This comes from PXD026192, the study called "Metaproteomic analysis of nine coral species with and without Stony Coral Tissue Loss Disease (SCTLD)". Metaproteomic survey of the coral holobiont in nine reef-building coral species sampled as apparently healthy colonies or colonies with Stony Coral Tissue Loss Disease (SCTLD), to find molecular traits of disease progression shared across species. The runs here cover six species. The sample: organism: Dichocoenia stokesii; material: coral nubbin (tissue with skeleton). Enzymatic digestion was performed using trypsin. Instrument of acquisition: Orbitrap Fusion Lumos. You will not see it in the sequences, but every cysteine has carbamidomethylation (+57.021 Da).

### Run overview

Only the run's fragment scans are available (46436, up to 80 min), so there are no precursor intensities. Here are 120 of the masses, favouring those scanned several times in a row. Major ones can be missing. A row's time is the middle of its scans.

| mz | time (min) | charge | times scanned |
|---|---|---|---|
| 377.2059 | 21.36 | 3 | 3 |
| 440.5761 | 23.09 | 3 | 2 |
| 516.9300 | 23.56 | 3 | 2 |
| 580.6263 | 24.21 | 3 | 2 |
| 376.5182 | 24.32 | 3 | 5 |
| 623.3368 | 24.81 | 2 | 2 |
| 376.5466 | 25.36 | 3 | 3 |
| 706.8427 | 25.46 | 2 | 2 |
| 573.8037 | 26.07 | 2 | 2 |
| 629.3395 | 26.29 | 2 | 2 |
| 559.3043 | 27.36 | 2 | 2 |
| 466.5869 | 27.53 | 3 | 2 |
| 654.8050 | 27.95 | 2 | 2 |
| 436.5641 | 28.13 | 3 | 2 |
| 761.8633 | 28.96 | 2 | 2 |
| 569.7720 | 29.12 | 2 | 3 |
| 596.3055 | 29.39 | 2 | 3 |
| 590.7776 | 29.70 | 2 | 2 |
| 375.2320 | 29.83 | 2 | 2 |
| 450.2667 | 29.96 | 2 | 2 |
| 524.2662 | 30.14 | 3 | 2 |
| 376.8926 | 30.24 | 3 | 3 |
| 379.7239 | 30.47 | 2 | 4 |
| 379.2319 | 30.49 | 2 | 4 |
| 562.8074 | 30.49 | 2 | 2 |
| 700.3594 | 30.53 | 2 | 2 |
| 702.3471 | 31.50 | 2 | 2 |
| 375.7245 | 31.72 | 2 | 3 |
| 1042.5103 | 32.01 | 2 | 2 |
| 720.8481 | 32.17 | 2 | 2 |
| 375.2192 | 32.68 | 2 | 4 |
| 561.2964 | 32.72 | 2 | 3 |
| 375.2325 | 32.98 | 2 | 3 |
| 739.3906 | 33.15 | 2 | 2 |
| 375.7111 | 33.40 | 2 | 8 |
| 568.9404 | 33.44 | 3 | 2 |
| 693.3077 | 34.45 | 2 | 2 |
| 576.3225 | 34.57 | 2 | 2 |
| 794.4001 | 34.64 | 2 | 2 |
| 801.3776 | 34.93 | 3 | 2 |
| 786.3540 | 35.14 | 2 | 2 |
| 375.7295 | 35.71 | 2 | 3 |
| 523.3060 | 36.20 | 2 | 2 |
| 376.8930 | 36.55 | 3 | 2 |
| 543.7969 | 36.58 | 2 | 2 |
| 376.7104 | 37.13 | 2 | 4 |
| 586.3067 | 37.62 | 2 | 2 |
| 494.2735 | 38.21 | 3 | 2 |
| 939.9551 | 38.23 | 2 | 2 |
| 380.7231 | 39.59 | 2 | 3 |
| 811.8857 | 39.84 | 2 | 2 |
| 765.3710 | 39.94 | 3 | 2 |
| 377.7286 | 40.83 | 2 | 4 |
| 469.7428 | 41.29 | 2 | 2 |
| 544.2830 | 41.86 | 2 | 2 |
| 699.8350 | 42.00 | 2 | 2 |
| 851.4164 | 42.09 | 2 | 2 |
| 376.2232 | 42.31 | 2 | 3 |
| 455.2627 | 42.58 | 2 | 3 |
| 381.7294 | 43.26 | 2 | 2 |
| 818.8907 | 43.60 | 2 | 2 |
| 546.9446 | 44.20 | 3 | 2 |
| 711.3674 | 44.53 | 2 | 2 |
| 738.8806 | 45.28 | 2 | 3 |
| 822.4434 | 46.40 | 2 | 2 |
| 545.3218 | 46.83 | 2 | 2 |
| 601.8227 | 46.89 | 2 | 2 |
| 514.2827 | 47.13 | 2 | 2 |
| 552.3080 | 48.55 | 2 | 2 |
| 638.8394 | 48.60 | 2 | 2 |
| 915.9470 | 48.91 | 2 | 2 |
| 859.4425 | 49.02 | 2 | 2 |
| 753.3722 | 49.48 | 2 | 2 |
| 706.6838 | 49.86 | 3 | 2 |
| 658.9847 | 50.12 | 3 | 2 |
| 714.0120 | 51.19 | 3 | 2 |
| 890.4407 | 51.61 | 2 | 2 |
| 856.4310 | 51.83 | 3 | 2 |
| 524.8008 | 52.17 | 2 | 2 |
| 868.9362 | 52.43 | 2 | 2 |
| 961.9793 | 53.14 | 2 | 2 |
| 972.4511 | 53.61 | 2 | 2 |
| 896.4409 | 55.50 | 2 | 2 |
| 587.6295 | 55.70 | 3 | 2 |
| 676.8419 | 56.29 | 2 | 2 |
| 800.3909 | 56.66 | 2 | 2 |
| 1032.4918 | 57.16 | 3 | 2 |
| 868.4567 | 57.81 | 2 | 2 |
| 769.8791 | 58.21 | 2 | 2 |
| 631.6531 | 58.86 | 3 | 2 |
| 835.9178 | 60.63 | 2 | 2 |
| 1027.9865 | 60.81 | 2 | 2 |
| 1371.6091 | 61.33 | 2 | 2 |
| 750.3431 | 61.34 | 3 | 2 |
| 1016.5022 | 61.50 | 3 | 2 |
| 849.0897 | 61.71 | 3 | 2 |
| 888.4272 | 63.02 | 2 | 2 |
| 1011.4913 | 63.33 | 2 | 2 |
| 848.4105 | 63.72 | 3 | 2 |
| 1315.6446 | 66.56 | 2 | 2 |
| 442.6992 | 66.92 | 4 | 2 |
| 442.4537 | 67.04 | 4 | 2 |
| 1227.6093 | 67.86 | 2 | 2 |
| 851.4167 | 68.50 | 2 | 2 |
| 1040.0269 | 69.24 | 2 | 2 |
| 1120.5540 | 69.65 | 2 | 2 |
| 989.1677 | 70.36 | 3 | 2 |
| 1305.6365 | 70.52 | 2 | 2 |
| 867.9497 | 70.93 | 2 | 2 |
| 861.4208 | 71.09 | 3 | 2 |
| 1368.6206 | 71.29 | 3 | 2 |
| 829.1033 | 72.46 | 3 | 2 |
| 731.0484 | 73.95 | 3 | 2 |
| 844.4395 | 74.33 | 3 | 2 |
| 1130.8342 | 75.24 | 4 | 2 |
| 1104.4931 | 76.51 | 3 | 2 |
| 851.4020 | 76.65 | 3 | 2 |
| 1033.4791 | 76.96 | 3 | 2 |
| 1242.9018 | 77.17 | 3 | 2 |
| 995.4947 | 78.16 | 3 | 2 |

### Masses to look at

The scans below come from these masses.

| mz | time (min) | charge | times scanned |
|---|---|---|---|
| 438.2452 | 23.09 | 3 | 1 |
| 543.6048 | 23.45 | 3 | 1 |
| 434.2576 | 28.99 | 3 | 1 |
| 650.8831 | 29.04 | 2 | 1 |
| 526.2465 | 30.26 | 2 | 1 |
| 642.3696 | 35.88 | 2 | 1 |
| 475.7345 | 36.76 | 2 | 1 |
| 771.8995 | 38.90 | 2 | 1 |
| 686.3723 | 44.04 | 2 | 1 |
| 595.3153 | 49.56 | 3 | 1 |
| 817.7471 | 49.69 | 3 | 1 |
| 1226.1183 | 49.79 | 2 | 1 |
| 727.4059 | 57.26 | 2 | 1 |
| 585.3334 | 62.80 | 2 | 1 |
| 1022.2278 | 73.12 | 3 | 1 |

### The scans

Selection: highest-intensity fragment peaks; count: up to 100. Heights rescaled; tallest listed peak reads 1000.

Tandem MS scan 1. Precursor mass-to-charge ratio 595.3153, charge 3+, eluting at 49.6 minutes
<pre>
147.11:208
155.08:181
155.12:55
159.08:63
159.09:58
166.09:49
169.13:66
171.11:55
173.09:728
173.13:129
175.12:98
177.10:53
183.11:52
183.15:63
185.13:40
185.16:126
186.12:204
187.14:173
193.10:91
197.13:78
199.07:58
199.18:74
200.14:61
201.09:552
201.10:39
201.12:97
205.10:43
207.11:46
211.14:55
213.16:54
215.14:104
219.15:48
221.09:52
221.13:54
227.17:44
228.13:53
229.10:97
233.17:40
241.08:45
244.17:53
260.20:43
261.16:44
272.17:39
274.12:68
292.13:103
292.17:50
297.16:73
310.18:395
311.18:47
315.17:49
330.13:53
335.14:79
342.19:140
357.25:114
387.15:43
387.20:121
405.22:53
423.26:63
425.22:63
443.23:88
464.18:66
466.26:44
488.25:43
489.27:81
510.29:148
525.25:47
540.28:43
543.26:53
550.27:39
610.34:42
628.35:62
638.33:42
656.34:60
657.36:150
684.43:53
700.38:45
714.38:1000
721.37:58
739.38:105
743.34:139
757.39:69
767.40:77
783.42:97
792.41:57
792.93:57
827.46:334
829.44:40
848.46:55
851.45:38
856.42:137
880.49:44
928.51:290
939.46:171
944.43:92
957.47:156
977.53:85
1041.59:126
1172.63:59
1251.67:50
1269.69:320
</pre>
Marked peaks: y1 = 147.11; y2 = 310.18; y3 = 423.26; y4 = 510.29; y5 = 657.36; y6 = 714.38; y7 = 827.46; y8 = 928.51; y9 = 1041.59; y10 = 1172.63; y11 = 1269.69; b2 = 201.09; b3 = 330.13; b4 = 387.15; b7 = 743.34; b8 = 856.42; b9 = 957.47; y2-H2O = 292.17; y11-H2O = 1251.67; y14-H2O 2+ = 783.42; b9-H2O = 939.46; a2 = 173.09; int IG = 171.11; int SI-CO = 173.13; int GF-CO = 177.10; int SI-H2O = 183.11; int GK = 186.12; int LT-CO = 187.14; int LT-H2O = 197.13; int PM-CO = 201.10; int SI = 201.12; int GF = 205.10; int LT = 215.14; int PM = 229.10; int GFS-H2O = 274.12; int GFS = 292.13; int EGK-H2O = 297.16; int EGK = 315.17; int PML = 342.19; int PMLT = 443.23
Shortlist:
  AEEGKPMLTIGFSIYK (prob. 99%)

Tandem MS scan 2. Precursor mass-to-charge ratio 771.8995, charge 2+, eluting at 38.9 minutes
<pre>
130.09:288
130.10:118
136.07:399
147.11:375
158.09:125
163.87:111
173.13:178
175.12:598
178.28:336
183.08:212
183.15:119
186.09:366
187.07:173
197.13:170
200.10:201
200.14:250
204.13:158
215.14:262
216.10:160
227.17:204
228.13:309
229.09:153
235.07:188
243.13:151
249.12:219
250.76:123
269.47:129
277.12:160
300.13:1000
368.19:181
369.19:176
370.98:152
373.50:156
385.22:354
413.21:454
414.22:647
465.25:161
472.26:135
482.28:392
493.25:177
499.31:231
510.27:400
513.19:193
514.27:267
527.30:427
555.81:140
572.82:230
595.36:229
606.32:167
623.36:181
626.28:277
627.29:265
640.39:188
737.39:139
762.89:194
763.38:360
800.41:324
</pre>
Marked peaks: no assignments
Shortlist: no peptide assigned

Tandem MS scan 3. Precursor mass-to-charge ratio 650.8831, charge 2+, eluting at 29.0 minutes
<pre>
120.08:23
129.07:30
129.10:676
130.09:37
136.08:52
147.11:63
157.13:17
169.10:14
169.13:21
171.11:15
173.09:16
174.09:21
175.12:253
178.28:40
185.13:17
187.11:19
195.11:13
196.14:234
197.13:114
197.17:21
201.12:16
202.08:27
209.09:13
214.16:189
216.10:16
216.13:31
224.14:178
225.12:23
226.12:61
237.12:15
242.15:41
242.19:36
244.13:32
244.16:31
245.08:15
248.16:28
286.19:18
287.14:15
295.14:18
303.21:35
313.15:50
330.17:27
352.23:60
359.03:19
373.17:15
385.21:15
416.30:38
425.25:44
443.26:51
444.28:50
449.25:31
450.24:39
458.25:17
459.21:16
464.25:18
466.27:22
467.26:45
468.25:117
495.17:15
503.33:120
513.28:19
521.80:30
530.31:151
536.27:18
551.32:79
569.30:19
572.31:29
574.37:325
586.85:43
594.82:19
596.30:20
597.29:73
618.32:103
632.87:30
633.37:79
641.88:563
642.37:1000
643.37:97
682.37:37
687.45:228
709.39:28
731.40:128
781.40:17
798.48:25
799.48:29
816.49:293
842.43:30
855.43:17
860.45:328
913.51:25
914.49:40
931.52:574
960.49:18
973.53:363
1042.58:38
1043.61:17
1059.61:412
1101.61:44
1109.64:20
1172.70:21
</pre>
Marked peaks: y1 = 175.12; y2 = 303.21; y3 = 416.30; y4 = 503.33; y5 = 574.37; y6 = 687.45; y7 = 816.49; y8 = 931.52; y8 2+ = 466.27; y9 = 1059.61; y9 2+ = 530.31; y10 = 1172.70; y10 2+ = 586.85; b2 = 242.15; y2-NH3 = 286.19; y7-H2O = 798.48; y8-H2O = 913.51; y8-NH3 = 914.49; y9-NH3 = 1042.58; y9-NH3 2+ = 521.80; b2-H2O = 224.14; b2-NH3 = 225.12; b3-H2O = 352.23; b4-H2O = 467.26; b4-NH3 = 468.25; b5-H2O = 596.30; b5-NH3 = 597.29; b6-H2O = 709.39; a2 = 214.16; precursor-H2O 2+ = 641.88; precursor-NH3 2+ = 642.37; int IA-CO = 157.13; int IA = 185.13; int SL = 201.12; int KD-CO = 216.13; int LK = 242.19; int KD = 244.13; int DE = 245.08; int KDE = 373.17
Shortlist:
  QLKDEIASLKR (prob. 99%)

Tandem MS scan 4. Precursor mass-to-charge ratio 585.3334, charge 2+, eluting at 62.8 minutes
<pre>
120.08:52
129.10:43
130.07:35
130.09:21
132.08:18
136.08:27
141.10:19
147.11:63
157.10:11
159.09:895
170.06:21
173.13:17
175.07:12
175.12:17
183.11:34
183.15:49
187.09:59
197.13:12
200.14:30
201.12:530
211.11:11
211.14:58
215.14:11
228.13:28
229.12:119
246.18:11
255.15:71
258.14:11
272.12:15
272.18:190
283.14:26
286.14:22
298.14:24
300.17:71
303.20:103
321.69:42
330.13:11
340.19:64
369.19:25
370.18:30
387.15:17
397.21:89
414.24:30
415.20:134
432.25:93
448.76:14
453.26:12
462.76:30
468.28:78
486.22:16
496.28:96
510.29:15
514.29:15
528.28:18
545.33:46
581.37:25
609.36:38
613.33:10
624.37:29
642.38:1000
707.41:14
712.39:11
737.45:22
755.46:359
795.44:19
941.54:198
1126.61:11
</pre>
Marked peaks: y1 = 147.11; y2 = 246.18; y3 = 303.20; y4 = 432.25; y5 = 545.33; y6 = 642.38; y6 2+ = 321.69; y7 = 755.46; y8 = 941.54; b2 = 229.12; b3 = 415.20; b4 = 528.28; y1-H2O = 129.10; y1-NH3 = 130.09; y4-H2O = 414.24; y6-H2O = 624.37; y7-H2O = 737.45; y8-NH3 2+ = 462.76; b2-H2O = 211.11; a2 = 201.12; int GV = 157.10; int LP-CO = 183.15; int LP = 211.14; int LW-CO = 272.18; int EGV = 286.14; int LW = 300.17; int PLE = 340.19; int PLEG = 397.21; int PLEGV = 496.28; imm W = 159.09
Shortlist:
  DLWLPLEGVK (prob. 99%)

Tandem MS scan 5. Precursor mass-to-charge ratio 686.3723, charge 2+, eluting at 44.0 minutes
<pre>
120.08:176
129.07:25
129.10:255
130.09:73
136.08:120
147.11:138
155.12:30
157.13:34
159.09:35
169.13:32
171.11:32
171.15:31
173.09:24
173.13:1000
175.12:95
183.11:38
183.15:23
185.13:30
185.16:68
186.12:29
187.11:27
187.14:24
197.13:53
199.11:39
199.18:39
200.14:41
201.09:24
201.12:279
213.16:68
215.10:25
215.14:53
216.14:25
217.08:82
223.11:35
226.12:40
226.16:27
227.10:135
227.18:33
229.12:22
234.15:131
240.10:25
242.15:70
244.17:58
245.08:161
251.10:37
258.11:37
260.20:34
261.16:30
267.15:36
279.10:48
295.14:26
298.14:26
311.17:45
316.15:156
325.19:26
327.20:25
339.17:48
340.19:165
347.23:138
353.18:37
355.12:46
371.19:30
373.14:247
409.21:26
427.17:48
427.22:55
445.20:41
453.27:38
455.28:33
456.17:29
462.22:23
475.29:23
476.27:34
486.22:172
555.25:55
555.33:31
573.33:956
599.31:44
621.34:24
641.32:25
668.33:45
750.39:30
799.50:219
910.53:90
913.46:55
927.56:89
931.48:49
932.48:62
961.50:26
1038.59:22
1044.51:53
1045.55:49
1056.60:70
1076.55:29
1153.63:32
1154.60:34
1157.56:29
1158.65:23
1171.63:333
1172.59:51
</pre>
Marked peaks: y1 = 147.11; y2 = 234.15; y3 = 347.23; y4 = 476.27; y5 = 573.33; y7 = 799.50; y8 = 927.56; y9 = 1056.60; y10 = 1171.63; b2 = 201.12; b3 = 316.15; b4 = 445.20; y1-H2O = 129.10; y1-NH3 = 130.09; y2-H2O = 216.14; y5-H2O = 555.33; y8-NH3 = 910.53; y8-H2O 2+ = 455.28; y9-H2O = 1038.59; y10-H2O = 1153.63; y10-NH3 = 1154.60; b2-H2O = 183.11; b3-H2O = 298.14; b5-H2O = 555.25; b6-H2O = 668.33; a2 = 173.13; int VD-CO = 187.11; int PE-CO = 199.11; int IL-CO = 199.18; int VD = 215.10; int DE-CO = 217.08; int PE = 227.10; int IL = 227.18; int EQ-H2O = 240.10; int QI = 242.15; int DE = 245.08; int EQ = 258.11; int LPE = 340.19; int EQI-H2O = 353.18; int DEQ-H2O = 355.12; int EQI = 371.19; int DEQ = 373.14; int PEIS = 427.22; int ILPE = 453.27; int DEQI = 486.22
Shortlist:
  TVDEQILPEISK (prob. 99%)

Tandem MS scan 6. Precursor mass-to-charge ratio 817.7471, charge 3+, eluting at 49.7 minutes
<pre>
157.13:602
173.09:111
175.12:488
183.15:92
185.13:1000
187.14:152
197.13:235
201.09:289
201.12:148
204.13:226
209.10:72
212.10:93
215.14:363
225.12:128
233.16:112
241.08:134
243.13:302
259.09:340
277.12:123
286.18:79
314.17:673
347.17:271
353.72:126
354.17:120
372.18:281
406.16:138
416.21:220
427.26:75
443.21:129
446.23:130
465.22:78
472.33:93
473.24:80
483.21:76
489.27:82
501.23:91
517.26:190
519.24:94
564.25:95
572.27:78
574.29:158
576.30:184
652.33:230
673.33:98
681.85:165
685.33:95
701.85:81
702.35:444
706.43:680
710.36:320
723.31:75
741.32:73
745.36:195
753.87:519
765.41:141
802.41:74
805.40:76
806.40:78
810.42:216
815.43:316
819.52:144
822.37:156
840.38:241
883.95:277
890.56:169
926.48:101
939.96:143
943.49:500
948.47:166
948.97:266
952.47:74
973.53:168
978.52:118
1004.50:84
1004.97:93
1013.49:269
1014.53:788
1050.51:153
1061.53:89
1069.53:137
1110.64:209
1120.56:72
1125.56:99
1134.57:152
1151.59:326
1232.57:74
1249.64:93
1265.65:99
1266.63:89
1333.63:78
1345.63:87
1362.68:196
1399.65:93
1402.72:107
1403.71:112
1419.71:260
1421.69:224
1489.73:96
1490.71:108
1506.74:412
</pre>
Marked peaks: y1 = 175.12; y3 = 347.17; y4 = 446.23; y5 = 574.29; y6 = 702.35; y7 = 815.43; y8 = 943.49; y9 = 1014.53; y10 = 1151.59; y10 2+ = 576.30; y12 = 1362.68; y12 2+ = 681.85; y13 = 1419.71; y13 2+ = 710.36; y14 = 1506.74; y14 2+ = 753.87; y15 2+ = 810.42; y16 2+ = 883.95; y17 2+ = 948.47; y19 2+ = 1069.53; b2 = 185.13; b3 = 314.17; b4 = 427.26; b6 = 685.33; y8-NH3 = 926.48; y10-NH3 = 1134.57; y12-NH3 2+ = 673.33; y13-NH3 2+ = 701.85; y14-NH3 2+ = 745.36; y17-NH3 2+ = 939.96; a2 = 157.13; a3 = 286.18; int AE-CO = 173.09; int AE = 201.09; int IS = 201.12; int HA = 209.10; int PN = 212.10; int EL-CO = 215.14; int EL-H2O = 225.12; int EE-H2O = 241.08; int EL = 243.13; int EE = 259.09; int EF = 277.12; int ELE-H2O = 354.17; int ELE = 372.18; int AELE = 443.21; y17 2+ iso1 = 948.97
Shortlist:
  LAELEEFISGPNHAQIQQVGDR (prob. 99%)

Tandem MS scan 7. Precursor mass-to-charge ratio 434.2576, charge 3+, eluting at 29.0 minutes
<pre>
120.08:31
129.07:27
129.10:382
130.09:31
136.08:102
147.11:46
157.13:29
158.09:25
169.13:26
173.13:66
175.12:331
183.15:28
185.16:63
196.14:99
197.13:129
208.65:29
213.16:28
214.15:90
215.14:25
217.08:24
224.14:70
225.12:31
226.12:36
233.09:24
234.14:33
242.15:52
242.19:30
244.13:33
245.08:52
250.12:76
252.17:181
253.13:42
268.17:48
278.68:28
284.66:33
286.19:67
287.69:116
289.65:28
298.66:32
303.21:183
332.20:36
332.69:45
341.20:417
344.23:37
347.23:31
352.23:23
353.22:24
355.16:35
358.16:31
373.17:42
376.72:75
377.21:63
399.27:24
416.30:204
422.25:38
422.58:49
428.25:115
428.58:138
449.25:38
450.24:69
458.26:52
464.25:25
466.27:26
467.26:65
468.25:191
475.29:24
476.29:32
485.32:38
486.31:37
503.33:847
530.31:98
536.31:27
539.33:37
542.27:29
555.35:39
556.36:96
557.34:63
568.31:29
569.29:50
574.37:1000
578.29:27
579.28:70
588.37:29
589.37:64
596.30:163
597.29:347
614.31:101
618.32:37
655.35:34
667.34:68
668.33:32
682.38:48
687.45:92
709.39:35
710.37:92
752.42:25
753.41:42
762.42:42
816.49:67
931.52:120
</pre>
The same neutral mass as scan 3, at another charge and at about the same time. The peaks in common include scan 3's y3, y4, y5, y6, y7, y8, y8 2+ and y9 2+.
Marked peaks: y1 = 175.12; y2 = 303.21; y3 = 416.30; y3 2+ = 208.65; y4 = 503.33; y4 2+ = 252.17; y5 = 574.37; y5 2+ = 287.69; y6 = 687.45; y6 2+ = 344.23; y7 = 816.49; y8 = 931.52; y8 2+ = 466.27; y9 2+ = 530.31; b2 = 242.15; b5 = 614.31; y1-NH3 = 158.09; y2-NH3 = 286.19; y3-NH3 = 399.27; y4-H2O = 485.32; y4-NH3 = 486.31; y5-H2O = 556.36; y5-NH3 = 557.34; y5-H2O 2+ = 278.68; b2-H2O = 224.14; b2-NH3 = 225.12; b3-H2O = 352.23; b3-NH3 = 353.22; b4-H2O = 467.26; b4-NH3 = 468.25; b5-H2O = 596.30; b5-NH3 = 597.29; b5-H2O 2+ = 298.66; b6-H2O = 709.39; b6-NH3 = 710.37; a2 = 214.15; precursor-H2O 3+ = 428.25; precursor-NH3 3+ = 428.58; int DE-CO = 217.08; int LK = 242.19; int KD = 244.13; int DE = 245.08; int KDE-H2O = 355.16; int KDE = 373.17
Shortlist:
  QLKDEIASLKR (prob. 99%)

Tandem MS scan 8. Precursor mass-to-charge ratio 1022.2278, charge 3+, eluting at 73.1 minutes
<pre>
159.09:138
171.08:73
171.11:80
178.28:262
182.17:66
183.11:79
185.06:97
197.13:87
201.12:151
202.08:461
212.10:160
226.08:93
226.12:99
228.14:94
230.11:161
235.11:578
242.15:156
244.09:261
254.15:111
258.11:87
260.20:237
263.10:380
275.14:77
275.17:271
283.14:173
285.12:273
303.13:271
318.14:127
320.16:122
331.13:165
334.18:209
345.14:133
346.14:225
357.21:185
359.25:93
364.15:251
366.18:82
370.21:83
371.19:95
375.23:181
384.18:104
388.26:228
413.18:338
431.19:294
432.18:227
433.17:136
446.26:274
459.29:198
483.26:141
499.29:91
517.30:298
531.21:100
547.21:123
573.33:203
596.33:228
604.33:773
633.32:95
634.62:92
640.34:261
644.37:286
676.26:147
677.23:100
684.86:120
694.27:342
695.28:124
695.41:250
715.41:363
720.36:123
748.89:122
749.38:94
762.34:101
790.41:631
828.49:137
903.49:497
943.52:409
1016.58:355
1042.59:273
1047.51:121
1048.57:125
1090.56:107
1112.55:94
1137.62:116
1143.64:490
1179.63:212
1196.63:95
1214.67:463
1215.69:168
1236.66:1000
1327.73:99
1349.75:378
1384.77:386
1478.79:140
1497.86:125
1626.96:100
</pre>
Marked peaks: y3 = 275.17; y4 = 388.26; y5 = 459.29; y6 = 573.33; y7 = 644.37; y8 = 715.41; y9 = 828.49; y10 = 943.52; y11 = 1042.59; y12 = 1143.64; y13 = 1214.67; y15 = 1384.77; y16 = 1497.86; b2 = 202.08; b3 = 303.13; b4 = 431.19; y2-NH3 = 201.12; b2-NH3 = 185.06; b3-H2O = 285.12; b4-H2O = 413.18; a3 = 275.14; int GAL = 242.15; int QPG = 283.14; int LAAN = 370.21; int DLAA = 371.19; int PGQTV = 483.26
Shortlist:
  SNTQPGQTVLVTAAAGALGLATVDLAANALGAK (prob. 99%)

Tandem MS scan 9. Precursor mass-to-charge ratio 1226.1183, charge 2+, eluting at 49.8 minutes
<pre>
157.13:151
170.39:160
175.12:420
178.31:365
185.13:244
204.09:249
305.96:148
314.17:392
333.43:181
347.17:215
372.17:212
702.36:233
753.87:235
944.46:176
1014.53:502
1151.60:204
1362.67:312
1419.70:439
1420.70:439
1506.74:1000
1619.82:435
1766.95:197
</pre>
The same neutral mass as scan 6, in a different charge state and at about the same time. The peaks in common include that scan's y3, y6, y9, y10, y12, y13, y14 and y14 2+.
Marked peaks: y1 = 175.12; y3 = 347.17; y6 = 702.36; y9 = 1014.53; y10 = 1151.60; y12 = 1362.67; y13 = 1419.70; y14 = 1506.74; y14 2+ = 753.87; y15 = 1619.82; b2 = 185.13; b3 = 314.17; a2 = 157.13; int ELE = 372.17; y13 iso1 = 1420.70
Shortlist:
  LAELEEFISGPNHAQIQQVGDR (prob. 99%)

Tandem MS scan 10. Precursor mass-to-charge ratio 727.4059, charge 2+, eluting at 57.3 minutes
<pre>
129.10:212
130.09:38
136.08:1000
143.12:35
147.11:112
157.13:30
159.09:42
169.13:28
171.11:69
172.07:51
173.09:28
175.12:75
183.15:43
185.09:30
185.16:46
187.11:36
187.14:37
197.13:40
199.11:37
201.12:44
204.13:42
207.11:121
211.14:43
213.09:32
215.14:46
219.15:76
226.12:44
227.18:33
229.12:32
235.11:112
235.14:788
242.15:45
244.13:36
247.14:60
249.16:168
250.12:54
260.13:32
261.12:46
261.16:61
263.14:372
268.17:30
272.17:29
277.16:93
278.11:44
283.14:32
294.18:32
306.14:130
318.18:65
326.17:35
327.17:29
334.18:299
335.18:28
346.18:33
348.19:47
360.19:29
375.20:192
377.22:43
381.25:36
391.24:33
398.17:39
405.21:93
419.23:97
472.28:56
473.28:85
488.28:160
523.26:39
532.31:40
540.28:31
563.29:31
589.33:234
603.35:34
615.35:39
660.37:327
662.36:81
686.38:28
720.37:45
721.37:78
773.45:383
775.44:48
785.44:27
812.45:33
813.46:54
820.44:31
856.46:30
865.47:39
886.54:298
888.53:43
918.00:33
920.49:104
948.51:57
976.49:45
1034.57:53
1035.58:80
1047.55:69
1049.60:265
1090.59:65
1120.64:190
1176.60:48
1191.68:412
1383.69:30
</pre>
Marked peaks: y1 = 147.11; y2 = 261.16; y3 = 318.18; y4 = 375.20; y5 = 488.28; y6 = 589.33; y7 = 660.37; y8 = 773.45; y9 = 886.54; y10 = 1049.60; y11 = 1120.64; y12 = 1191.68; b2 = 263.14; b3 = 334.18; b4 = 405.21; y1-H2O = 129.10; y1-NH3 = 130.09; y2-NH3 = 244.13; a2 = 235.14; a4 = 377.22; int VA-CO = 143.12; int VA = 171.11; int GN = 172.07; int AT = 173.09; int TL-CO = 187.14; int TL-H2O = 197.13; int AY-CO = 207.11; int TL = 215.14; int LL = 227.18; int AY = 235.11; int VAA = 242.15; int YL-CO = 249.16; int YL = 277.16; int AAY = 306.14; int AYL = 348.19; int AAYL = 419.23; imm Y = 136.08
Shortlist:
  YVAAYLLATLGGNK (prob. 99%)

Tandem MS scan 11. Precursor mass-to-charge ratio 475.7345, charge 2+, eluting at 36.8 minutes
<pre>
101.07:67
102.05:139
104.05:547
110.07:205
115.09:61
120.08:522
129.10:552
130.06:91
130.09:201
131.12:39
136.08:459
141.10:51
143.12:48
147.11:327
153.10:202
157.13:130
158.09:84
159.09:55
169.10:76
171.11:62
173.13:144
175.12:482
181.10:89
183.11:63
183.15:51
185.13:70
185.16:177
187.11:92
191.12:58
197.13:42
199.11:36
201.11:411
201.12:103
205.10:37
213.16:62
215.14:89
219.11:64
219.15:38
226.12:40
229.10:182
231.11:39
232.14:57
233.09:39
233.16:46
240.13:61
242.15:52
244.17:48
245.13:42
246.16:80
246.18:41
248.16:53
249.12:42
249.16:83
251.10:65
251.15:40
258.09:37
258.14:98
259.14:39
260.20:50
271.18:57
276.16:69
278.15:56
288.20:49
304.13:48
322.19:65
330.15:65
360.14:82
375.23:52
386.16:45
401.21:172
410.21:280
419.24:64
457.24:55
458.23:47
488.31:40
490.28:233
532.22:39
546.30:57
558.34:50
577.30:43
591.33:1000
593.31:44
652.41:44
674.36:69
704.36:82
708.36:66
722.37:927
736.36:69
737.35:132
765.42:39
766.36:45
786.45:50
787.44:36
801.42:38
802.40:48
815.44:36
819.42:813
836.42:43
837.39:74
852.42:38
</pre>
Marked peaks: y1 = 175.12; y2 = 288.20; y3 = 419.24; y4 = 490.28; y5 = 591.33; y6 = 722.37; y7 = 819.42; y7 2+ = 410.21; b2 = 229.10; b3 = 360.14; b5 = 532.22; y1-NH3 = 158.09; y2-NH3 = 271.18; y6-H2O = 704.36; y7-H2O = 801.42; y7-NH3 = 802.40; y7-H2O 2+ = 401.21; a2 = 201.11; int MT = 233.09; int MI = 245.13; int MTA = 304.13; int PMT = 330.15; imm M = 104.05
Shortlist:
  MPMTAMIR (prob. 99%)

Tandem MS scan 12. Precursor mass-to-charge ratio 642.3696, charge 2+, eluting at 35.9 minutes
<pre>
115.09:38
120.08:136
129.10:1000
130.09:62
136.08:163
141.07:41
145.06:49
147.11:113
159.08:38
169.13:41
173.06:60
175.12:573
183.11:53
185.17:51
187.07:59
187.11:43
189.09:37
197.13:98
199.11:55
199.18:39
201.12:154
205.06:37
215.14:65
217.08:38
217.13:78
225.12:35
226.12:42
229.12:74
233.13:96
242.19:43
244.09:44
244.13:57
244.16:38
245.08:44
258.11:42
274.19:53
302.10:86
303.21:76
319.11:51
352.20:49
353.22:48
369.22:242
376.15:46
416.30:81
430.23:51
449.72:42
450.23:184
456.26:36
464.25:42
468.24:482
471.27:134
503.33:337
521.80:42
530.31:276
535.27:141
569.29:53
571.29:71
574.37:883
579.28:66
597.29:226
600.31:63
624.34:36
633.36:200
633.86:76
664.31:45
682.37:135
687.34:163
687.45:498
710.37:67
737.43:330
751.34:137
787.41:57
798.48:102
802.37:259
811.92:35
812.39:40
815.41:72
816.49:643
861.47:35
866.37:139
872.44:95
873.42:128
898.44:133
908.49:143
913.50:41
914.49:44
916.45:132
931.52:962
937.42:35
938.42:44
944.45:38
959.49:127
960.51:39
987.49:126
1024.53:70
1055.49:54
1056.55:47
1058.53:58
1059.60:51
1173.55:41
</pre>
Compared with scan 7, this peptide measures about 17.03 Da lighter. Recurring here: scan 7's y2, y3, y4, y5, y6, y7, y8 and y9 2+. Shifted by that mass: scan 7's b2 to 225.12, b5 to 597.29.
Marked peaks: y1 = 175.12; y2 = 303.21; y3 = 416.30; y4 = 503.33; y5 = 574.37; y6 = 687.45; y7 = 816.49; y8 = 931.52; y9 2+ = 530.31; b2 = 225.12; b3 = 353.22; b4 = 468.24; b5 = 597.29; b6 = 710.37; y7-H2O = 798.48; y8-H2O = 913.50; y8-NH3 = 914.49; y9-NH3 2+ = 521.80; b4-H2O = 450.23; b5-H2O = 579.28; a2 = 197.13; a6 = 682.37; precursor-H2O 2+ = 633.36; precursor-NH3 2+ = 633.86; int AS-H2O = 141.07; int AS = 159.08; int SL-H2O = 183.11; int SL = 201.12; int DE-CO = 217.08; int LK = 242.19; int KD = 244.13; int DE = 245.08
Shortlist:
  [Gln->pyro-Glu]-QLKDEIASLKR (prob. 99%)

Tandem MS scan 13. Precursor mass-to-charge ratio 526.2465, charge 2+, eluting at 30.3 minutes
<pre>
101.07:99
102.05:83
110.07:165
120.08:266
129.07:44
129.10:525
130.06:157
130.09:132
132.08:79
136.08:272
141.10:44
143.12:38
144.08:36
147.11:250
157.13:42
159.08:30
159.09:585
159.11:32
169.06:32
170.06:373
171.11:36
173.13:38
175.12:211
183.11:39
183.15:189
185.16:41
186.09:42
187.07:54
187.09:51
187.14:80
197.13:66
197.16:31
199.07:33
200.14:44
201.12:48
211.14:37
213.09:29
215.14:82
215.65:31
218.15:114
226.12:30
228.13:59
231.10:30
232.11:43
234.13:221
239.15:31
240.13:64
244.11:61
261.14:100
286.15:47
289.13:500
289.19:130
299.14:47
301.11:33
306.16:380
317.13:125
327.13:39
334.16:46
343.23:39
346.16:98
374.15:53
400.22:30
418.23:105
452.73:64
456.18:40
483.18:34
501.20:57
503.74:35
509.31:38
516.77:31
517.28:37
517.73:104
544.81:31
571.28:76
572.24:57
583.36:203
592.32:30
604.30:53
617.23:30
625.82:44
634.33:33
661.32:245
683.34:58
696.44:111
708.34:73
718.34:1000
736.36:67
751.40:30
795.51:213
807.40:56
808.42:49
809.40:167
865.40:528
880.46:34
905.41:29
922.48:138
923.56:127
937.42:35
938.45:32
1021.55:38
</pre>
Marked peaks: y1 = 147.11; y2 = 218.15; y3 = 289.19; y4 = 418.23; y6 = 604.30; y7 = 661.32; y8 = 718.34; y9 = 865.40; b2 = 334.16; y1-H2O = 129.10; y1-NH3 = 130.09; y2-H2O = 200.14; y2-NH3 = 201.12; y4-H2O = 400.22; a2 = 306.16; precursor-NH3 2+ = 517.73; int GGGE = 301.11; imm E = 102.05; imm F = 120.08; imm W = 159.09
Shortlist:
  WFGGGEEAAK (prob. 99%)

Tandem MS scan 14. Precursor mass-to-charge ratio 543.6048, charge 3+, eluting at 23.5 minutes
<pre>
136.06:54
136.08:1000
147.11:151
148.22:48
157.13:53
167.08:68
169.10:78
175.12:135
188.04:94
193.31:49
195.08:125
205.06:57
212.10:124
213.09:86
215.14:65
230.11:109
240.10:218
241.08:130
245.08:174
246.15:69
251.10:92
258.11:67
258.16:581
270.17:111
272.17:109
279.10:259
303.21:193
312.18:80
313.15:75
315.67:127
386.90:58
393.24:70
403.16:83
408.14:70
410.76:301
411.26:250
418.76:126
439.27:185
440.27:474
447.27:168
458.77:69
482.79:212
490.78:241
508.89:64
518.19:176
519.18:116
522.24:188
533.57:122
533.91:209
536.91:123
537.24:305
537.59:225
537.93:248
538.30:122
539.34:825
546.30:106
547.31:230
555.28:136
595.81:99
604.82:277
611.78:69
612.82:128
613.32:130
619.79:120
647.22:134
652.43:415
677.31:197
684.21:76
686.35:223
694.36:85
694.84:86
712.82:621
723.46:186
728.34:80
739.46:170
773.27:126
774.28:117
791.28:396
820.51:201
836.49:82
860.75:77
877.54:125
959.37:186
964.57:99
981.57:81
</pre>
Marked peaks: no assignments
Shortlist: no reliable match

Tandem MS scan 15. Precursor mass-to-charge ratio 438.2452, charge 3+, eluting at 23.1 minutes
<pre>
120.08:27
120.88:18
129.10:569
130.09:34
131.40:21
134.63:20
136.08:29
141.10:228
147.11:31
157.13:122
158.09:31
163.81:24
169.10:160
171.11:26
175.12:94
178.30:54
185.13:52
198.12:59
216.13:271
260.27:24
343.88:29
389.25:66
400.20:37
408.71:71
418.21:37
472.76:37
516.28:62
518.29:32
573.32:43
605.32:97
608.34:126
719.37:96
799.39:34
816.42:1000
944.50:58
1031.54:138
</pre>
Marked peaks: y1 = 175.12; y3 = 389.25; y4 = 518.29; y5 = 605.32; y6 = 719.37; y7 = 816.42; y7 2+ = 408.71; y8 = 944.50; y8 2+ = 472.76; y9 = 1031.54; y9 2+ = 516.28; y11 2+ = 608.34; b2 = 169.10; y1-NH3 = 158.09; y7-NH3 = 799.39; y7-NH3 2+ = 400.20; a2 = 141.10; int AI-CO = 157.13; int AI = 185.13; int SK-H2O = 198.12; int SK = 216.13
Shortlist:
  PAISKPNSETIR (prob. 99%)

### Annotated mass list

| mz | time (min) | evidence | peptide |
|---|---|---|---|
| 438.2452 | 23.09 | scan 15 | PAISKPNSETIR |
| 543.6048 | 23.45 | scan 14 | no label |
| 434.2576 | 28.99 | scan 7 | QLKDEIASLKR |
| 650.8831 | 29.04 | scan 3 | QLKDEIASLKR |
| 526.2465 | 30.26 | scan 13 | WFGGGEEAAK |
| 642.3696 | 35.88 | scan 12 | [Gln->pyro-Glu]-QLKDEIASLKR |
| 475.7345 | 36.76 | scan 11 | MPMTAMIR |
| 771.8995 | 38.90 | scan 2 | no label |
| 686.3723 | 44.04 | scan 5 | TVDEQILPEISK |
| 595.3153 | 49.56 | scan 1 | AEEGKPMLTIGFSIYK |
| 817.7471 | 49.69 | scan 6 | LAELEEFISGPNHAQIQQVGDR |
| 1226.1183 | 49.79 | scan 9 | LAELEEFISGPNHAQIQQVGDR |
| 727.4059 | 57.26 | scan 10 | YVAAYLLATLGGNK |
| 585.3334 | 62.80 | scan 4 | DLWLPLEGVK |
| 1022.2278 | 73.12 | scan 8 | SNTQPGQTVLVTAAAGALGLATVDLAANALGAK |